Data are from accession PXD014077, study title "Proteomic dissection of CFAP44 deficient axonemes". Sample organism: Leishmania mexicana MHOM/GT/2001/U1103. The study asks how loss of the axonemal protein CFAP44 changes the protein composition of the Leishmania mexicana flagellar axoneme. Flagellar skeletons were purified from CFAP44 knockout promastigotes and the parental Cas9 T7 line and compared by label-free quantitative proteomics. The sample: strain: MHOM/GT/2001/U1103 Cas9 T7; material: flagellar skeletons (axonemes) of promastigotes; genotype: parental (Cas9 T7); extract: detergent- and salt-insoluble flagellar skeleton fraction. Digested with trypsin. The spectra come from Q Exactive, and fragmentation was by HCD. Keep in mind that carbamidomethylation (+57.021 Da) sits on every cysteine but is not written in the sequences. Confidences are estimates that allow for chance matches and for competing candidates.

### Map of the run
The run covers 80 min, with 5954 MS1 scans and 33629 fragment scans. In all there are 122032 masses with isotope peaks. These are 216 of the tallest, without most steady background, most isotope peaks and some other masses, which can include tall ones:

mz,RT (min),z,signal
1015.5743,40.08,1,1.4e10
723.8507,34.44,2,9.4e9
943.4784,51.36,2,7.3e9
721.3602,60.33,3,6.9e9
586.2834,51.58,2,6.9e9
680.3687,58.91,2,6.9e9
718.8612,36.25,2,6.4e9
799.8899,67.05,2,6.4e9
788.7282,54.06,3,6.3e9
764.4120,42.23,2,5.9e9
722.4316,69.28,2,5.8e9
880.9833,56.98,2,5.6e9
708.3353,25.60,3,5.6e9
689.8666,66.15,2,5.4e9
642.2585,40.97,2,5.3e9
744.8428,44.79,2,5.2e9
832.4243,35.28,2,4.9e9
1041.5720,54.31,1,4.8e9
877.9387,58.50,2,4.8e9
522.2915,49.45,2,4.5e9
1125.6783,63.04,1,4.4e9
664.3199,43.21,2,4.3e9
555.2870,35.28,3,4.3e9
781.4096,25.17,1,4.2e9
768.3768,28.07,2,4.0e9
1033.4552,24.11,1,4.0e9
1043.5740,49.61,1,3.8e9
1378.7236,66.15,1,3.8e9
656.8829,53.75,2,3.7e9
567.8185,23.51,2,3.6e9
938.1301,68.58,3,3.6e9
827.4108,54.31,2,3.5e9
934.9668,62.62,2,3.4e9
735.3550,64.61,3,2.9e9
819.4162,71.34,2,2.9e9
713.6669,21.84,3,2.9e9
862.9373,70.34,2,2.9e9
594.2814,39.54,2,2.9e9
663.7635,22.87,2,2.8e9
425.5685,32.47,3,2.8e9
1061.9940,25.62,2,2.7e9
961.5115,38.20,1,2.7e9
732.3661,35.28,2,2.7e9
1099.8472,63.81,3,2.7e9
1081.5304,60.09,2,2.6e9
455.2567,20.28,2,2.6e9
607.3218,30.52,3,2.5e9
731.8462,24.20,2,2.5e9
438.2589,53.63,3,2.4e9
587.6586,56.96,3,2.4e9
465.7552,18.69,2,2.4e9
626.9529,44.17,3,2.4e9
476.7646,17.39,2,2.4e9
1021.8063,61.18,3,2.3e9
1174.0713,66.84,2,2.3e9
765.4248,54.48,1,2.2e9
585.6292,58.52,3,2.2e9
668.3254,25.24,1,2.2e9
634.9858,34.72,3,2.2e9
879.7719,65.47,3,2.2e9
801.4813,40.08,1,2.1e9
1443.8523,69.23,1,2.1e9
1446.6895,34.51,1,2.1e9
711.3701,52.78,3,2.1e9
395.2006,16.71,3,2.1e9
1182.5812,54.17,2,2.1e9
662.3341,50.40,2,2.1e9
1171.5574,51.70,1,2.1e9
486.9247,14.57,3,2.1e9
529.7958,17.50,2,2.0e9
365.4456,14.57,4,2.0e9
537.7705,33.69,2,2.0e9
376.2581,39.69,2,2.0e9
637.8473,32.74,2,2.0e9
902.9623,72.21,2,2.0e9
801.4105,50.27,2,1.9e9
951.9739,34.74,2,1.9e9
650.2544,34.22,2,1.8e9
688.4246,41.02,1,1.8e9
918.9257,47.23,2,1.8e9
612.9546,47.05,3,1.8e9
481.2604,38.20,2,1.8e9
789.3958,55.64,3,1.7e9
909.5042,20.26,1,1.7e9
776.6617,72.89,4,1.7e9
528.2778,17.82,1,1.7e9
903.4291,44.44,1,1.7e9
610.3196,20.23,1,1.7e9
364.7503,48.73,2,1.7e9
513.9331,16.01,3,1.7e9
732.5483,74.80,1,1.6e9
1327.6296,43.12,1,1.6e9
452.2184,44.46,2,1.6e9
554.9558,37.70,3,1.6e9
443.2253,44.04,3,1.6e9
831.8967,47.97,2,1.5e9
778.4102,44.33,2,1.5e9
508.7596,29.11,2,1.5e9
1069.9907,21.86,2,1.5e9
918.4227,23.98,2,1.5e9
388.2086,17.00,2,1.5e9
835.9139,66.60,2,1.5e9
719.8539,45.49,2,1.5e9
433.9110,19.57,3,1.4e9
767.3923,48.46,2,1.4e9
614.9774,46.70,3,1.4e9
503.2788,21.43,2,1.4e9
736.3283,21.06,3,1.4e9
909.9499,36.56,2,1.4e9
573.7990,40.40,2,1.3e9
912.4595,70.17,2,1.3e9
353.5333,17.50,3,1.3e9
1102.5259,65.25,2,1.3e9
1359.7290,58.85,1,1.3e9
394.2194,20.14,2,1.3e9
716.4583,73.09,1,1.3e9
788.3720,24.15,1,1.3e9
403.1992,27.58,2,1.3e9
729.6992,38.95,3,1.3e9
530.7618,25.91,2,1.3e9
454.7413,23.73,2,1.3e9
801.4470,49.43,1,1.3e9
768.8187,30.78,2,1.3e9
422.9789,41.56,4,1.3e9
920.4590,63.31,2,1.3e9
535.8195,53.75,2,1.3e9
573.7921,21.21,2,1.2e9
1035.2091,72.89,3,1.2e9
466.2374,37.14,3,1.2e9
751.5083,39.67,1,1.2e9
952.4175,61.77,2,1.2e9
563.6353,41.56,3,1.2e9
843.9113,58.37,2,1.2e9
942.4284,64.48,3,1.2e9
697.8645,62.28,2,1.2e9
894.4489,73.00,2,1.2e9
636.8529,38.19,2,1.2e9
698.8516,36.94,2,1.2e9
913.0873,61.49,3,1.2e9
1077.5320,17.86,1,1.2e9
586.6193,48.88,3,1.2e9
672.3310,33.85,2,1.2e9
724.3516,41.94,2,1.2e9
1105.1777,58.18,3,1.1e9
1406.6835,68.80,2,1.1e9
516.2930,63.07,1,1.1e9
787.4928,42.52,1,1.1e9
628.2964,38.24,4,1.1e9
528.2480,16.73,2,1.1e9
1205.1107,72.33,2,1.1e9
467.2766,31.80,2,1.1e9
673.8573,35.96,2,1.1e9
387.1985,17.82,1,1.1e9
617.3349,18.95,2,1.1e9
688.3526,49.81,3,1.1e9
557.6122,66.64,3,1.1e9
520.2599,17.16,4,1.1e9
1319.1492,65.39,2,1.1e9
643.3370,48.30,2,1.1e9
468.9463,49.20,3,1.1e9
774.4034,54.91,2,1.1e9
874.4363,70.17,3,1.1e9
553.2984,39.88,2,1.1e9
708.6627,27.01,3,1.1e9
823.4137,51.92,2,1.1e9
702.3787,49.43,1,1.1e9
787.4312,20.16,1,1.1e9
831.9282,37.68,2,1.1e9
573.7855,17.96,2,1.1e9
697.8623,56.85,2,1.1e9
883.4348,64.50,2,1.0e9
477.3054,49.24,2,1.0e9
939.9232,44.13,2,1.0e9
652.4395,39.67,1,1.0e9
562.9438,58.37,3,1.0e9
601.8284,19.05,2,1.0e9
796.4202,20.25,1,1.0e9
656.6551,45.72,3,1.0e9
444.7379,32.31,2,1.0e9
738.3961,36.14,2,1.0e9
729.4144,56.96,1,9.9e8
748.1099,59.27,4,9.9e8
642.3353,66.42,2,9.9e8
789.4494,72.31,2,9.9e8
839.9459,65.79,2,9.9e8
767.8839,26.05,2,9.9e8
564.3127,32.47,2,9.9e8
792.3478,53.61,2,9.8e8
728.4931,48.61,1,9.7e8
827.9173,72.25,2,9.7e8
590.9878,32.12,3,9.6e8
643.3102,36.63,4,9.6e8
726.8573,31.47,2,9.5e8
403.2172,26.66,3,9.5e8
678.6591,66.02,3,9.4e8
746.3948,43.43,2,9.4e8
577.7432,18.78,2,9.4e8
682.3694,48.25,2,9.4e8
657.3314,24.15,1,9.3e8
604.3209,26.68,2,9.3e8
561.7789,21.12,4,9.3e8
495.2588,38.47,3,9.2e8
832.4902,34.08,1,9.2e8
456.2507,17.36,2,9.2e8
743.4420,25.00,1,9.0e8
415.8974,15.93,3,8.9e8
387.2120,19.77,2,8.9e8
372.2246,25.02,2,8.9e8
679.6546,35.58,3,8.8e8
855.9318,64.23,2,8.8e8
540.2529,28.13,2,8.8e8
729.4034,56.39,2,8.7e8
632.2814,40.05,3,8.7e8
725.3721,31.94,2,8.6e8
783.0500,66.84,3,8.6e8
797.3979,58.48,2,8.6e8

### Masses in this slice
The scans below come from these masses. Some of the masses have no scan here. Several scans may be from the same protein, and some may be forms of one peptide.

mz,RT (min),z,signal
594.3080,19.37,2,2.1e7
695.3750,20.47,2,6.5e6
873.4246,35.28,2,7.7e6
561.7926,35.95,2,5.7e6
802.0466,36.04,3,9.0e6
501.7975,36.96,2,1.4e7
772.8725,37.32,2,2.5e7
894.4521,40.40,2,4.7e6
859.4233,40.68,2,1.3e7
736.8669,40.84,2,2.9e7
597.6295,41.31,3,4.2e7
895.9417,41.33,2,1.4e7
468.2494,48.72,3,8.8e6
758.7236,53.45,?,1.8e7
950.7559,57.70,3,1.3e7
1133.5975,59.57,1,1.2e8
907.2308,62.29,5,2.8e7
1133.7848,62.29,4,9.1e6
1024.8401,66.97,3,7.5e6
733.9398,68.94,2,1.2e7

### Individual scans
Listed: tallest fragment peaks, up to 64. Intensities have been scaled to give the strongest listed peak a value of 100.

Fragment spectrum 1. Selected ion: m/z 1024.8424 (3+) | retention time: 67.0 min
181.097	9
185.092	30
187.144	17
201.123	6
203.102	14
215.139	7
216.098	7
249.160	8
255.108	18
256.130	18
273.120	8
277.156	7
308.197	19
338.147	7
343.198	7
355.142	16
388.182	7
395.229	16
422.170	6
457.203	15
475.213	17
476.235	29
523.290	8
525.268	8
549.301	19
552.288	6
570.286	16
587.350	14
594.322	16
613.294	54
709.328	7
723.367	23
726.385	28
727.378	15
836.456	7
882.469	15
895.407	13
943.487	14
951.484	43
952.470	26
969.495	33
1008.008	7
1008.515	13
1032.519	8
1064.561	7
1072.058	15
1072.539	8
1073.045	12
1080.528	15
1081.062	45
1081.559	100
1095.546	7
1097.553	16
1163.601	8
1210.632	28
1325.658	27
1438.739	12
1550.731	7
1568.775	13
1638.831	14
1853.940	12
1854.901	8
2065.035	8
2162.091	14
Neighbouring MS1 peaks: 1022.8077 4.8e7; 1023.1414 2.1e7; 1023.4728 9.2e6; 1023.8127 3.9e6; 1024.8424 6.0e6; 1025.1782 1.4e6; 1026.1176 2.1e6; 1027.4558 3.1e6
Peaks accounted for: y4 476.235, y5 613.294, y6 726.385, y8 882.469, y9 969.495, y10 1097.553, y11 1210.632, y12 1325.658, y13 1438.739, y15 1638.831, y17 1853.940, y19^2 1032.519, y20^2 1081.062, b2 203.102, b4 388.182, b5 475.213, y9-H2O 951.484, y9-NH3 952.470, y10-NH3 1080.528, y20-H2O^2 1072.058, y20-NH3^2 1072.539, b2-H2O 185.092, b3-H2O 256.130, b5-H2O 457.203, b6-H2O 570.286, int SI 201.123, int SQ 216.098, int IY-CO 249.160, int ANS-H2O 255.108, int ANS 273.120, int IY 277.156, int PPL 308.197, int HAE 338.147, int CPP 355.142, int PPLS 395.229, int PPLSQ 523.290, int PPLSQA 594.322, y20-NH3^2 M+1 1073.045, y20^2 M+1 1081.559
Candidates:
* TTANSIYCPPLSQAEIDLQSGVLHAEEK isolated at M+1 - 0.95

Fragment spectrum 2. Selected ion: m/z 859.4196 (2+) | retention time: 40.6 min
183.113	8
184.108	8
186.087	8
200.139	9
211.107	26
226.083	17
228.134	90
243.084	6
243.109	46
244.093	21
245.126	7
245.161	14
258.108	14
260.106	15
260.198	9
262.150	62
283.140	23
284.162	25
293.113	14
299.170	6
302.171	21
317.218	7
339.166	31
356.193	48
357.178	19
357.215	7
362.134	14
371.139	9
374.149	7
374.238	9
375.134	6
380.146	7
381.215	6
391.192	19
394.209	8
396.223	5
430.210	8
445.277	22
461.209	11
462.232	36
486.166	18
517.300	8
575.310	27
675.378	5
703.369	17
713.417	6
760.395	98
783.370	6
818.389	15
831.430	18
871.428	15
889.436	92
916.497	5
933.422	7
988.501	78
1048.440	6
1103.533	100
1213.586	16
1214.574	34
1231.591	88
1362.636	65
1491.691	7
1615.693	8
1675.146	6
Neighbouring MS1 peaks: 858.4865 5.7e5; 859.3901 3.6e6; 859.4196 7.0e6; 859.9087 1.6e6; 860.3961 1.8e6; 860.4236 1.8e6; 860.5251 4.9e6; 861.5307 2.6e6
Peaks accounted for: y2 262.150, y3 391.192, y4 462.232, y5 575.310, y6 703.369, y7 760.395, y8 889.436, y9 988.501, y10 1103.533, y11 1231.591, y12 1362.636, b2 228.134, b3 356.193, y2-NH3 245.126, y8-H2O 871.428, y11-H2O 1213.586, y11-NH3 1214.574, b2-NH3 211.107, b3-NH3 339.166, a2 200.139, int GQ 186.087, int NQ 243.109, int QD 244.093, int QM 260.106, int GQI 299.170, int NQM 374.149, int MQD 375.134
Candidates:
* INQMQDVEGQIAESR - 0.90

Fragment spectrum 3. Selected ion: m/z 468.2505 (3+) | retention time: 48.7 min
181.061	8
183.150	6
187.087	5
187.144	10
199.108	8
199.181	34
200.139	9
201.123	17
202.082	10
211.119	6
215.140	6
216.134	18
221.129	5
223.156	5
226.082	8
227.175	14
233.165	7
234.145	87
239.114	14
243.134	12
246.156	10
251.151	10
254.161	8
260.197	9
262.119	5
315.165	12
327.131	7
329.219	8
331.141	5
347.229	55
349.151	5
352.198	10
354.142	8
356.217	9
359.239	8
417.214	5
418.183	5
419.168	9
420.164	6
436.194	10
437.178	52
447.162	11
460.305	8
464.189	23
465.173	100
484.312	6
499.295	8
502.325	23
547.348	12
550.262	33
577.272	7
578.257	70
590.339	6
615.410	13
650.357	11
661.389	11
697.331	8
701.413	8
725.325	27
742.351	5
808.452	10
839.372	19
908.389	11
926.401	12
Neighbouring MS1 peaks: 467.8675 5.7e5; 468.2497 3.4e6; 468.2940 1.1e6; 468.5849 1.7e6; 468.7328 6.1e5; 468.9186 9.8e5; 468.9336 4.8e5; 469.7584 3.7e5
Peaks accounted for: y2 234.145, y3 347.229, y4 460.305, y5 547.348, y6 661.389, y7 808.452, b6 742.351, y2-H2O 216.134, y3-H2O 329.219, b2-H2O 226.082, b3-H2O 327.131, b4-H2O 464.189, b4-NH3 465.173, b5-H2O 577.272, b5-NH3 578.257, b6-NH3 725.325, b7-NH3 839.372, b8-NH3 926.401, int IL-CO 199.181, int SI 201.123, int NS 202.082, int TH-CO 211.119, int HL-CO 223.156, int IL 227.175, int TH 239.114, int HL 251.151, int FN 262.119, int NSI 315.165, int FNS-H2O 331.141, int FNS 349.151, int THL 352.198, int DTH 354.142
Candidates:
* QDTHLFNSILSK - 0.99

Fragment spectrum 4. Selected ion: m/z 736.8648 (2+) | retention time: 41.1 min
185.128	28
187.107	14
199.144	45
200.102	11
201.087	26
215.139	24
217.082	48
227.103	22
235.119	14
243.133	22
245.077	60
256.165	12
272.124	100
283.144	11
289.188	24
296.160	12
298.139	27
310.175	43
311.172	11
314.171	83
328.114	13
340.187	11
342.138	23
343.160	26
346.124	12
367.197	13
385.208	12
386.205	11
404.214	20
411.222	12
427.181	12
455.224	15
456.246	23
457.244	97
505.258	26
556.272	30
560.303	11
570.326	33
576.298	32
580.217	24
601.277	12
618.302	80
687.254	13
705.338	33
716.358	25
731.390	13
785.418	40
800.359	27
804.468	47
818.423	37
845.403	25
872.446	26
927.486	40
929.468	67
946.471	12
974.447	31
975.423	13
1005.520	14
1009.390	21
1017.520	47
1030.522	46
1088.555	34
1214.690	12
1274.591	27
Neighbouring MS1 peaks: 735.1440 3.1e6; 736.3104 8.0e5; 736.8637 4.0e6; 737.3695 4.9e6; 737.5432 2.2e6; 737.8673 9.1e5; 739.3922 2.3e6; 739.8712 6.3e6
Peaks accounted for: y2 310.175, y3 457.244, y4 570.326, y7 785.418, y8 872.446, y9 929.468, y10 1030.522, y12 1274.591, b2 199.144, b3 314.171, b6 601.277, b3-H2O 296.160, int DET-H2O 328.114, int DET 346.124
Candidates:
* VVDETGSGGTIFYK - 0.99

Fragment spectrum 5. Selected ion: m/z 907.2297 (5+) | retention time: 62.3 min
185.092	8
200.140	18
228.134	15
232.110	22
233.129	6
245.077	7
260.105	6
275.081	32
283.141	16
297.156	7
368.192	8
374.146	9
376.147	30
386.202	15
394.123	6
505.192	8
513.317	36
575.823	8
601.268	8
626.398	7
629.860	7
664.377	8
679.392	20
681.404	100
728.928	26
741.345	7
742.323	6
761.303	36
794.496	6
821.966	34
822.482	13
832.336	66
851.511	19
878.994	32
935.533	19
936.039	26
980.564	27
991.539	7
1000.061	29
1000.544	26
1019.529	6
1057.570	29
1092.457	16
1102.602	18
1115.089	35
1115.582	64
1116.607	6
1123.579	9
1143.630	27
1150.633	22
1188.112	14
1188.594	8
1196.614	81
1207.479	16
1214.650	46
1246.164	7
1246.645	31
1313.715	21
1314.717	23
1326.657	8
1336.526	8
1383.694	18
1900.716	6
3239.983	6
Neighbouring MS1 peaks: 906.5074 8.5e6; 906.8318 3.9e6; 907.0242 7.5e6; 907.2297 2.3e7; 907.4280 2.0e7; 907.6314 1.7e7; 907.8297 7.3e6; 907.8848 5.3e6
Peaks accounted for: y4 513.317, y5 626.398, y9 1102.602, y10^2 629.860, y11^2 679.392, y12^2 728.928, y13^2 821.966, y14^2 878.994, y15^2 935.533, y16^2 1000.061, y17^2 1057.570, y18^2 1115.089, y19^2 1196.614, y20^2 1246.164, b5 601.268, b6 761.303, b7 832.336, b9 1092.457, b10 1207.479, b11 1336.526, y16-NH3^2 991.539, y19-NH3^2 1188.112, int NI-CO 200.140, int NI 228.134, int CV-CO 232.110, int DE 245.077, int CV 260.105, int NC 275.081, int NCV 374.146, int PYD 376.147, int YDD 394.123, int PYDE 505.192, y15^2 M+1 936.039, y18^2 M+1 1115.582
Candidates:
* ATYQHCAPYDETTNINCVYDDELNWVVRPNQHLPQIR isolated at M+2 - 0.75
* ATYQHCAPYDETTNIN(deam)CVYDDELNWVVRPNQHLPQIR isolated at M+1 - 0.20
A deamidated peptide is hard to tell from a heavier isotope of the unmodified one.

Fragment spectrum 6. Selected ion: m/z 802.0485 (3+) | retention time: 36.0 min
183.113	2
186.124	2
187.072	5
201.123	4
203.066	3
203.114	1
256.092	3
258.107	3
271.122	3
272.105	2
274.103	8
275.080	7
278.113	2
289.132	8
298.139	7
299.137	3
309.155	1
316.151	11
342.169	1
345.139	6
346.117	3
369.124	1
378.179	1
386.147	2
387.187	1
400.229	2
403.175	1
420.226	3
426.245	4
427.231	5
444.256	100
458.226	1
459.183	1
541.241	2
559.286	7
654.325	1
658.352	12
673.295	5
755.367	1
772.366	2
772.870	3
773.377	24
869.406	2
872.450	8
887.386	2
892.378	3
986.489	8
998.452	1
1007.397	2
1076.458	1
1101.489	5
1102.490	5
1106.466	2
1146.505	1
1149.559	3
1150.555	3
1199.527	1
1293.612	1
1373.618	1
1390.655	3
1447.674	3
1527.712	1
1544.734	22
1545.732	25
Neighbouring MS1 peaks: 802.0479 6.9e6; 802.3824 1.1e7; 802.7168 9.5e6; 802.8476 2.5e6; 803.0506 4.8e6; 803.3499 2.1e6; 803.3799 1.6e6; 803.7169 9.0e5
Peaks accounted for: y4 444.256, y5 559.286, y6 658.352, y7 773.377, y8 872.450, y9 986.489, y10 1149.559, y12 1293.612, y13 1390.655, y14 1447.674, y15 1544.734, y15^2 772.870, y21^2 1102.490, b2 201.123, b3 316.151, b4 387.187, b5 458.226, y4-H2O 426.245, y4-NH3 427.231, y7-H2O 755.367, y13-NH3 1373.618, y15-NH3 1527.712, b2-H2O 183.113, b3-H2O 298.139, int DA 187.072, int SD 203.066, int SDA-H2O 256.092, int DAA 258.107, int SDA 274.103, int NC 275.080, int YN 278.113, int CK 289.132, int GPGS 299.137, int PGPG 309.155, int SDAA 345.139, int ANC 346.117, int NCK 403.175, y10 M+1 1150.555, y15 M+1 1545.732
Candidates:
* LSDAANCKPGPGSYNVDVDPTAR - 0.99
Probable co-eluting peptide: SGSSSSNENTSFSWK (2+), giving y3 420.226, y5 654.325, y8 998.452, y10 1199.527

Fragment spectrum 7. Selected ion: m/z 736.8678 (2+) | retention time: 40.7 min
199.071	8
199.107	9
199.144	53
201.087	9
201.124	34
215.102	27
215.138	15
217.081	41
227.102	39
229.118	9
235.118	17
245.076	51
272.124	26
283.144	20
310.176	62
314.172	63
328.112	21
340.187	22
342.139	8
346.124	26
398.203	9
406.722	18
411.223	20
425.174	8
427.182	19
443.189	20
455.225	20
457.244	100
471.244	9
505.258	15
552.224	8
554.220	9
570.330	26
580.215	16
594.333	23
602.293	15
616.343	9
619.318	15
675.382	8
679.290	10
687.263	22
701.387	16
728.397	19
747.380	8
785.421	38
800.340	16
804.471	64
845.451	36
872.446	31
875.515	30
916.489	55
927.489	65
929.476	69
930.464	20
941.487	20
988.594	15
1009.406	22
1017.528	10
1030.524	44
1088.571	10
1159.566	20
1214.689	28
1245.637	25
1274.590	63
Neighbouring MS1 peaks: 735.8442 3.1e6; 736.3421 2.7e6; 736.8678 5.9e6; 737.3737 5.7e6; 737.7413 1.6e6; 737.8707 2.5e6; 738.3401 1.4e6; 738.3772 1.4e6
The same precursor as scan 4 and at about the same time. The peaks in common include that scan's y2, y3, y4, y7, y8, y9, y10 and y12.
Peaks accounted for: y2 310.176, y3 457.244, y4 570.330, y6 728.397, y7 785.421, y8 872.446, y9 929.476, y10 1030.524, y11 1159.566, y12 1274.590, b2 199.144, b3 314.172, int DET-H2O 328.112, int DET 346.124
Candidates:
* VVDETGSGGTIFYK - 0.99

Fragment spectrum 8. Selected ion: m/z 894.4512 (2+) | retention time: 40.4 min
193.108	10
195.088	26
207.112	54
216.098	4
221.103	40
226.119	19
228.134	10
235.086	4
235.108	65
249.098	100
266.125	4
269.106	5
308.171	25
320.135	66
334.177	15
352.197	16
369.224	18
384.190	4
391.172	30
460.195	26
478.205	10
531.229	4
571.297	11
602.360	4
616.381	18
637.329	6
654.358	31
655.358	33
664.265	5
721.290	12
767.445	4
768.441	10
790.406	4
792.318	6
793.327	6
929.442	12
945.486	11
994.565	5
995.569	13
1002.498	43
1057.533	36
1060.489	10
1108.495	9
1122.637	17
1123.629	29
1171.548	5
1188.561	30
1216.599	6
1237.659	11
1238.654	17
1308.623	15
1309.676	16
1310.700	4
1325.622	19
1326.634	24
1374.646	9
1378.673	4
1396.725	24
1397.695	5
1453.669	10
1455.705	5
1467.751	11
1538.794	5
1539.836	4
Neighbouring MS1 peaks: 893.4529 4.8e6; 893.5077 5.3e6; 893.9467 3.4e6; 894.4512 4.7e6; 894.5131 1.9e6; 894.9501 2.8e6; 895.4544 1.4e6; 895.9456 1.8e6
Peaks accounted for: y5 637.329, y9 945.486, y10 1002.498, y12 1216.599, y14 1374.646, b3-H2O 226.119
Candidates:
* ATAVASAVDGPGPGAYEVR - 0.90

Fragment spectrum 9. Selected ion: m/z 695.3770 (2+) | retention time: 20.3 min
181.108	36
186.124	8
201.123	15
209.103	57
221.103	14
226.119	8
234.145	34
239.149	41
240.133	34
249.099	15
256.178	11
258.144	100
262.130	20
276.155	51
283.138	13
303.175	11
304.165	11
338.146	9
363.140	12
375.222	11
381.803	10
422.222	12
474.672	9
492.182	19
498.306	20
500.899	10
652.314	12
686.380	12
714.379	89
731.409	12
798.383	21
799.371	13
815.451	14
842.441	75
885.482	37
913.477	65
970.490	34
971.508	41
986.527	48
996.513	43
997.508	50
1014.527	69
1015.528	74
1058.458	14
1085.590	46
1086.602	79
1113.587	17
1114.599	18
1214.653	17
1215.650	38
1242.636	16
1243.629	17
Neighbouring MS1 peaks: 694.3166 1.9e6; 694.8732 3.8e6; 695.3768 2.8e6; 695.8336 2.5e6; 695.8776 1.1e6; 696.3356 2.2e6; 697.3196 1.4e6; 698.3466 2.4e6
Peaks accounted for: y2 276.155, y3 375.222, b2 256.178, b4 498.306, b6 714.379, b7 842.441, b8 913.477, b9 1014.527, b10 1113.587, b11 1242.636, y2-H2O 258.144, b2-NH3 239.149, b9-H2O 996.513, b9-NH3 997.508, a8 885.482, a9 986.527, int TV 201.123, b9 M+1 1015.528, b10 M+1 1114.599, b11 M+1 1243.629
Candidates:
* VRIESEQATVEK isolated at M+1 - 0.99

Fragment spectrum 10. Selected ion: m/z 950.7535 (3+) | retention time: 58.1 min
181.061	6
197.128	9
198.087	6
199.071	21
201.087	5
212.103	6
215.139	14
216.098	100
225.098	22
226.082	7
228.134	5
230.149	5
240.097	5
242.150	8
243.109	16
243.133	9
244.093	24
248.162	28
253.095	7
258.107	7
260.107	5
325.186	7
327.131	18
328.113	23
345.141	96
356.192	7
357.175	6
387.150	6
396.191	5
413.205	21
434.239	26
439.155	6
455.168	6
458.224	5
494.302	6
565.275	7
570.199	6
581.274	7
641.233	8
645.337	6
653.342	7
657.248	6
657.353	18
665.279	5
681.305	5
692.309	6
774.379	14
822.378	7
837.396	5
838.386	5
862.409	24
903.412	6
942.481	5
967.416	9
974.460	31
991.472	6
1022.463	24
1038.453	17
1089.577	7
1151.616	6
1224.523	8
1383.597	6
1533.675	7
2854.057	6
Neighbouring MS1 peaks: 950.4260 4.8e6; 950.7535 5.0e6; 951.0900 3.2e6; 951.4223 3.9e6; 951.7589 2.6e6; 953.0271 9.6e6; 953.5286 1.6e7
Peaks accounted for: none
Candidates: unidentified

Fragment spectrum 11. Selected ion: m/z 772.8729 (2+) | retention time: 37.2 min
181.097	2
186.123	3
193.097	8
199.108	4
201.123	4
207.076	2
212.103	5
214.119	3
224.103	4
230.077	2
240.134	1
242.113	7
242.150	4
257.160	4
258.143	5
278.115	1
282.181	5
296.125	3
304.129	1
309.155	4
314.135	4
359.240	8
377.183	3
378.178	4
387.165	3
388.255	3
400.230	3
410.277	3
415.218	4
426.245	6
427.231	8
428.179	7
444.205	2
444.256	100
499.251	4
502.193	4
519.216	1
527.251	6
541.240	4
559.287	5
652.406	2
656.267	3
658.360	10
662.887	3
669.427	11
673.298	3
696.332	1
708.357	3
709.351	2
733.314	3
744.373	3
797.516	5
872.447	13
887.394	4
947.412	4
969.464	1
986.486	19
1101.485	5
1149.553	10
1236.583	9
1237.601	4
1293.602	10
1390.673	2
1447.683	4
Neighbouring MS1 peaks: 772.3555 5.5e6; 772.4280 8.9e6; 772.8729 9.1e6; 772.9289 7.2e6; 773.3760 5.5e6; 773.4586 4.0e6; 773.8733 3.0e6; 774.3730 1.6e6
Compared with scan 6, this peptide measures about 859.39 Da lighter. Shared peaks include that scan's y5, y6, y8, y9, y10, y12, y13 and y14.
Peaks accounted for: y4 444.256, y5 559.287, y6 658.360, y8 872.447, y9 986.486, y10 1149.553, y11 1236.583, y12 1293.602, y13 1390.673, y14 1447.683, b4 309.155, b7 673.298, b9 887.394, b11 1101.485, y4-H2O 426.245, y4-NH3 427.231, y9-NH3 969.464, b5-H2O 378.178, b6-H2O 541.240, b7-NH3 656.267, int PT-H2O 181.097, int NV-CO 186.123, int PT 199.108, int GPG 212.103, int NV 214.119, int PGS-H2O 224.103, int PGS 242.113, int YN 278.115, int DPT-H2O 296.125, int DPT 314.135, int YNV 377.183, int PGSYN 519.216
Candidates:
* PGPGSYNVDVDPTAR - 0.99

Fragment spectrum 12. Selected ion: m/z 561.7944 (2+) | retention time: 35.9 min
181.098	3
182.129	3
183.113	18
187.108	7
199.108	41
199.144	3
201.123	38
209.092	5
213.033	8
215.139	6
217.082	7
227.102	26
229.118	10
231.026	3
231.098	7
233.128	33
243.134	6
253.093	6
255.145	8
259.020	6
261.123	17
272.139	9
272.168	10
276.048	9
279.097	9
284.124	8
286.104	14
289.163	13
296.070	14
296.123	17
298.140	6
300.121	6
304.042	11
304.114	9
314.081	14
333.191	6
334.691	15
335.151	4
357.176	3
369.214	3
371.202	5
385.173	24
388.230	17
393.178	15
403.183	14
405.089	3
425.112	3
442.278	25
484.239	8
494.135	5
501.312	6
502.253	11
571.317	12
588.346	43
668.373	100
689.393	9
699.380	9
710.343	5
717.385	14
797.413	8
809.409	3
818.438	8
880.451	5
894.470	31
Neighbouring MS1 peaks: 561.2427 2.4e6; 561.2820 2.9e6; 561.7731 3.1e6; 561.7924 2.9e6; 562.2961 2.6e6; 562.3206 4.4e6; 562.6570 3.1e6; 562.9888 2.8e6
Peaks accounted for: y2 272.168, y4 442.278, y5 571.317, y6 668.373, y6^2 334.691, y7 797.413, y8 894.470, b2 229.118, y2-NH3 255.145, a2 201.123, int PEG 284.124
Candidates:
* EVPEPEGLPR - 0.99

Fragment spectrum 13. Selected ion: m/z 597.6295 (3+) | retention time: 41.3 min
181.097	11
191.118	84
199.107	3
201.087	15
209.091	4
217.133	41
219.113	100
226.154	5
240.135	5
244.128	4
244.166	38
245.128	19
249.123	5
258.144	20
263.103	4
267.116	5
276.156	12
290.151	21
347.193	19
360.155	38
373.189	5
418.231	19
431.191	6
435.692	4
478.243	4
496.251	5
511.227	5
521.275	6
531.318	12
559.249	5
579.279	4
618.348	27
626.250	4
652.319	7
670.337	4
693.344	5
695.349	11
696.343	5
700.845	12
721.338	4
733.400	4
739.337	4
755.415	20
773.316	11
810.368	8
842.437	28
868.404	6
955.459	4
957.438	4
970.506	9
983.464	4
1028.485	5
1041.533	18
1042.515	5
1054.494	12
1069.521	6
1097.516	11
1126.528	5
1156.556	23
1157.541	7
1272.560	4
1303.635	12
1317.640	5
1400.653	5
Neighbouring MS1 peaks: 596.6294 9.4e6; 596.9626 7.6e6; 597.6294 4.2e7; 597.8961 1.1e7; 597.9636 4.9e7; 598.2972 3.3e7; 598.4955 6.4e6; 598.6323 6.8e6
Peaks accounted for: y2 276.156, y3 347.193, y4 418.231, y5 531.318, y6 618.348, y7 755.415, y8 842.437, y9 970.506, y10 1041.533, y10^2 521.275, y11 1156.556, y12 1303.635, y12^2 652.319, y13^2 700.845, b2 219.113, b3 290.151, y2-H2O 258.144, b4-H2O 373.189, a2 191.118, int TP-H2O 181.097, int TP 199.107, int AE 201.087, int PF-CO 217.133, int AAT 244.128, int PF 245.128, int FD 263.103, int PFD 360.155, int PFDA 431.191, int PFDAQ 559.249
Candidates:
* FAATPFDAQSHSLAAEK - 0.99

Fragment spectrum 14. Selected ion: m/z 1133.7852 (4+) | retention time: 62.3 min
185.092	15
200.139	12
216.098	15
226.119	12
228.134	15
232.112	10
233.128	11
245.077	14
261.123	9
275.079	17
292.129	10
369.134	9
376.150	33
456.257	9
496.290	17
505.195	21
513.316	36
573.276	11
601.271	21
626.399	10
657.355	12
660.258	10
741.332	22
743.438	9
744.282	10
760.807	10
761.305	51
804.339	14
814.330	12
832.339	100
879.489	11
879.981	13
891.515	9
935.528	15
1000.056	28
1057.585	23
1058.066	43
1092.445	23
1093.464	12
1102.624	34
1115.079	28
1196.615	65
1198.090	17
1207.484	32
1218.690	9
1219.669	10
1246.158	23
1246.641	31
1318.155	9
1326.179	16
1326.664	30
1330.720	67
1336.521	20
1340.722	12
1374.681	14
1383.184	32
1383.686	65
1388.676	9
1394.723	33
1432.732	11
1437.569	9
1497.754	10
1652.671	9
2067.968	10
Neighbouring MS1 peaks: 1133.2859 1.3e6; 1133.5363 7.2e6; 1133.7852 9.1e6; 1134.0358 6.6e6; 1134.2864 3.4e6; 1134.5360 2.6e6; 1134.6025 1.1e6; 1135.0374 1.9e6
Peaks accounted for: y4 513.316, y5 626.399, y7 891.515, y9 1102.624, y15^2 935.528, y16^2 1000.056, y17^2 1057.585, y18^2 1115.079, y19^2 1196.615, y20^2 1246.158, y21^2 1326.179, y22^2 1383.184, b5 601.271, b6 761.305, b7 832.339, b9 1092.445, b10 1207.484, b11 1336.521, b12 1437.569, b14 1652.671, y4-NH3 496.290, y22-NH3^2 1374.681, b6-NH3 744.282, b7-H2O 814.330, b11-NH3^2 660.258, b13-H2O^2 760.807, a5 573.276, int NI-CO 200.139, int TN 216.098, int PQ 226.119, int NI 228.134, int PY-CO 233.128, int DE 245.077, int PY 261.123, int NC 275.079, int YQ 292.129, int HCA 369.134, int PYD 376.150, int PYDE 505.195, y22^2 M+1 1383.686
Candidates:
* ATYQHCAPYDETTNINCVYDDELNWVVRPNQHLPQIR isolated at M+2 - 0.95

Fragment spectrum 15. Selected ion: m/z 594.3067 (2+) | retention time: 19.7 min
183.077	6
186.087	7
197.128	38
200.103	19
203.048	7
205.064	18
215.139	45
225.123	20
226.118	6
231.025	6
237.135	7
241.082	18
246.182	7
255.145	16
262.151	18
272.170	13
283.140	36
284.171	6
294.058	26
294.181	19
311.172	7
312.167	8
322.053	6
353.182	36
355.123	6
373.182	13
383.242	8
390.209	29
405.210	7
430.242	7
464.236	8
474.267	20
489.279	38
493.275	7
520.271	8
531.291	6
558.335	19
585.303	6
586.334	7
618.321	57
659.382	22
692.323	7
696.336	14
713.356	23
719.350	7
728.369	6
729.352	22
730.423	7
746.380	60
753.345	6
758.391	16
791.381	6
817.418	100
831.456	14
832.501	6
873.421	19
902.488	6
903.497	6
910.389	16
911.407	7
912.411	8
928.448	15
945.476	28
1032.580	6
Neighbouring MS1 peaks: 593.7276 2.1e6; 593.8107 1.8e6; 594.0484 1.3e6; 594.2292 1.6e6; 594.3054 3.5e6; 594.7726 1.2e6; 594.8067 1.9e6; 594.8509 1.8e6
Peaks accounted for: y2 262.151, y3 390.209, y4 489.279, y5 618.321, y6 746.380, y7 817.418, y8 945.476, y3-NH3 373.182, y6-H2O 728.369, y6-NH3 729.352, y8-NH3 928.448, y8-H2O^2 464.236, b2-H2O 225.123, b3-H2O 353.182, a2 215.139, parent-H2O^2 585.303, int QA 200.103
Candidates:
* ELQAQEVQSR - 0.99

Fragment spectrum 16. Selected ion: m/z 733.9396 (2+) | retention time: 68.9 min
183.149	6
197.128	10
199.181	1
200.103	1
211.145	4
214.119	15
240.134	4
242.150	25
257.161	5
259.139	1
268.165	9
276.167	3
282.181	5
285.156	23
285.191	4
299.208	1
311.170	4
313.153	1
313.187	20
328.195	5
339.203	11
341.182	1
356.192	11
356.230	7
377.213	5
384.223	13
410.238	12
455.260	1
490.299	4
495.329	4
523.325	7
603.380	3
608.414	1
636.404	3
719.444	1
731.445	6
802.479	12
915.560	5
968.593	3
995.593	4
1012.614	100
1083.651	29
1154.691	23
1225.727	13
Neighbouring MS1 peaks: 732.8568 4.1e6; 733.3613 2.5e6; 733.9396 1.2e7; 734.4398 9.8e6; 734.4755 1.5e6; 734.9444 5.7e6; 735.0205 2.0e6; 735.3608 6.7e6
Peaks accounted for: y2 276.167, y3 377.213, y4 490.299, y5 603.380, y6 731.445, y7 802.479, y8 915.560, y9 1012.614, y10 1083.651, y11 1154.691, y12 1225.727, b3 242.150, b4 313.187, b5 384.223, b6 455.260, y2-NH3 259.139, y9-NH3 995.593, a4 285.191, a5 356.230, int PL-CO 183.149, int AQ 200.103, int PL 211.145, int AAA 214.119, int AAP 240.134, int APL 282.181, int AAAP 311.170, int PLAQ 410.238, int PLAQL 523.325, int PLAQLL 636.404
Candidates:
* AAVAAAPLAQLLTTR - 0.99

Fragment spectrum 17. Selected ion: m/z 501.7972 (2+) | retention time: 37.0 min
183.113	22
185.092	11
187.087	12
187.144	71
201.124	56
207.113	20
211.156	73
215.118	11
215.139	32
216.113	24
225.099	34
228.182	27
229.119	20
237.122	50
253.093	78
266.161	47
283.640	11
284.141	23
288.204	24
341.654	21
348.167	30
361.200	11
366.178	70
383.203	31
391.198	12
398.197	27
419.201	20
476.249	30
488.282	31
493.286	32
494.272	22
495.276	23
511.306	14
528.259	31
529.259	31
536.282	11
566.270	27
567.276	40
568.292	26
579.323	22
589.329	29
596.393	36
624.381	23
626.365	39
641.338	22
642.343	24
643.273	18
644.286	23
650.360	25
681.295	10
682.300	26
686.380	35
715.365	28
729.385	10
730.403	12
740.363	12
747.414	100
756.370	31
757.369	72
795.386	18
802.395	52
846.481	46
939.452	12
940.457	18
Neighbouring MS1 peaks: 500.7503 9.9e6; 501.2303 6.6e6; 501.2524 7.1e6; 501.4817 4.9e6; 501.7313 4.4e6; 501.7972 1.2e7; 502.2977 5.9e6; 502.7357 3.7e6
Peaks accounted for: y5 579.323, y6 650.360, y7 747.414, y8 846.481, b6 624.381, y3-H2O 361.200, b5-NH3 494.272, a2 228.182, parent-NH3^2 493.286
Candidates:
* RVPASLFGR - 0.99

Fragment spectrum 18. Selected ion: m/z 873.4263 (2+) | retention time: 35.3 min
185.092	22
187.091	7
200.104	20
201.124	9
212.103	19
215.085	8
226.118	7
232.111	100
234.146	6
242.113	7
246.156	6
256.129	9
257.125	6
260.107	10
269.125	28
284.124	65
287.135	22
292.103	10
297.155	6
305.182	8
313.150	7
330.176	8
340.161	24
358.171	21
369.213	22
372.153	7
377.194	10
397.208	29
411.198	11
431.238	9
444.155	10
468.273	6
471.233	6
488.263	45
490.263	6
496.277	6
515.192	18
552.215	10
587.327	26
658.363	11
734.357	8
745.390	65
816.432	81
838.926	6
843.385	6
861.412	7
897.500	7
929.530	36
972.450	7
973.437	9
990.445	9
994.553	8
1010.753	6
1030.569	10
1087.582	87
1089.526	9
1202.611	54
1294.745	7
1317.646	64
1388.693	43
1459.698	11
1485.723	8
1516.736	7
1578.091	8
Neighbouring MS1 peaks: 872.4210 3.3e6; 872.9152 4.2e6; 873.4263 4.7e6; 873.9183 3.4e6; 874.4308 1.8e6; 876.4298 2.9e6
Peaks accounted for: y2 246.156, y5 431.238, y6 488.263, y7 587.327, y8 658.363, y9 745.390, y10 816.432, y11 929.530, y12 1030.569, y13 1087.582, y14 1202.611, y15 1317.646, y16 1388.693, y17 1459.698, y18 1516.736, b4 287.135, b5 358.171, y6-NH3 471.233, b3-H2O 212.103, b4-H2O 269.125, b5-H2O 340.161, b6-H2O 411.198, a5 330.176, int AAG 200.104, int GGAA 257.125
Candidates:
* SAAGAADDGTLASAVGGGAAR - 0.99

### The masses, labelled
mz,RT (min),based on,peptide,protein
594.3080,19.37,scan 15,ELQAQEVQSR,BRO1 domain-containing protein (E9AZ67)
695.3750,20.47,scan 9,VRIESEQATVEK isolated at M+1,BRO1 domain-containing protein (E9AZ67)
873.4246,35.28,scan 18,SAAGAADDGTLASAVGGGAAR,Uncharacterized protein (E9AKH5)
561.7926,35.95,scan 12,EVPEPEGLPR,BRO1 domain-containing protein (E9AZ67)
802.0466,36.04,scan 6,LSDAANCKPGPGSYNVDVDPTAR,Sperm-tail PG-rich repeat (E9B5S9)
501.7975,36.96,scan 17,RVPASLFGR,Sperm-tail PG-rich repeat (E9B5S9)
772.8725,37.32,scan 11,PGPGSYNVDVDPTAR,Sperm-tail PG-rich repeat (E9B5S9)
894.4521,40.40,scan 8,ATAVASAVDGPGPGAYEVR,Uncharacterized protein (E9AKH5)
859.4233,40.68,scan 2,INQMQDVEGQIAESR,BRO1 domain-containing protein (E9AZ67)
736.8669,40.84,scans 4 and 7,VVDETGSGGTIFYK,Sperm-tail PG-rich repeat (E9B5S9)
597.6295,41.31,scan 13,FAATPFDAQSHSLAAEK,Sperm-tail PG-rich repeat (E9B5S9)
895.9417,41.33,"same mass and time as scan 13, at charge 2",FAATPFDAQSHSLAAEK,Sperm-tail PG-rich repeat (E9B5S9)
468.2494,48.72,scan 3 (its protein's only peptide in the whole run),QDTHLFNSILSK,Probable 26S proteasome regulatory subunit rpn-6.2 (E9AJK0) (rests on one peptide)
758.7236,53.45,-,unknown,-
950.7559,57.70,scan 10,unknown,-
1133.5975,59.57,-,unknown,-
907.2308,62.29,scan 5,ATYQHCAPYDETTNINCVYDDELNWVVRPNQHLPQIR isolated at M+2 (uncertain),Sperm-tail PG-rich repeat (E9B5S9)
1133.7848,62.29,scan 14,ATYQHCAPYDETTNINCVYDDELNWVVRPNQHLPQIR isolated at M+2,Sperm-tail PG-rich repeat (E9B5S9)
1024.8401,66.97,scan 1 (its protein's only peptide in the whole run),TTANSIYCPPLSQAEIDLQSGVLHAEEK isolated at M+1,Probable 26S proteasome regulatory subunit rpn-6.2 (E9AJK0) (rests on one peptide)
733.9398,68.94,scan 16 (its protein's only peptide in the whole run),AAVAAAPLAQLLTTR,Nuclear transmembrane protein (E9B5W4) (rests on one peptide)

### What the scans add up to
- Scans 1 and 3: 2 peptides of Probable 26S proteasome regulatory subunit rpn-6.2 (LMXM_02_0370, E9AJK0). These scans cover residues 200-227 and 303-314 of its 529 residues.
- Scans 2, 9, 12 and 15: 4 peptides of BRO1 domain-containing protein (LMXM_27_1640, E9AZ67). These scans cover residues 348-357, 609-620, 745-754 and 763-777 of its 900 residues.
- Scans 4, 5, 6, 7, 11, 13, 14 and 17: 6 peptides of Sperm-tail PG-rich repeat (LMXM_34_0430, E9B5S9). These scans cover residues 526-542, 550-581, 602-615 and 672-708 of its 712 residues.
- Scans 8 and 18: 2 peptides of Uncharacterized protein (LMXM_05_0690, E9AKH5). These scans cover residues 1034-1054 and 1527-1545 of its 2573 residues.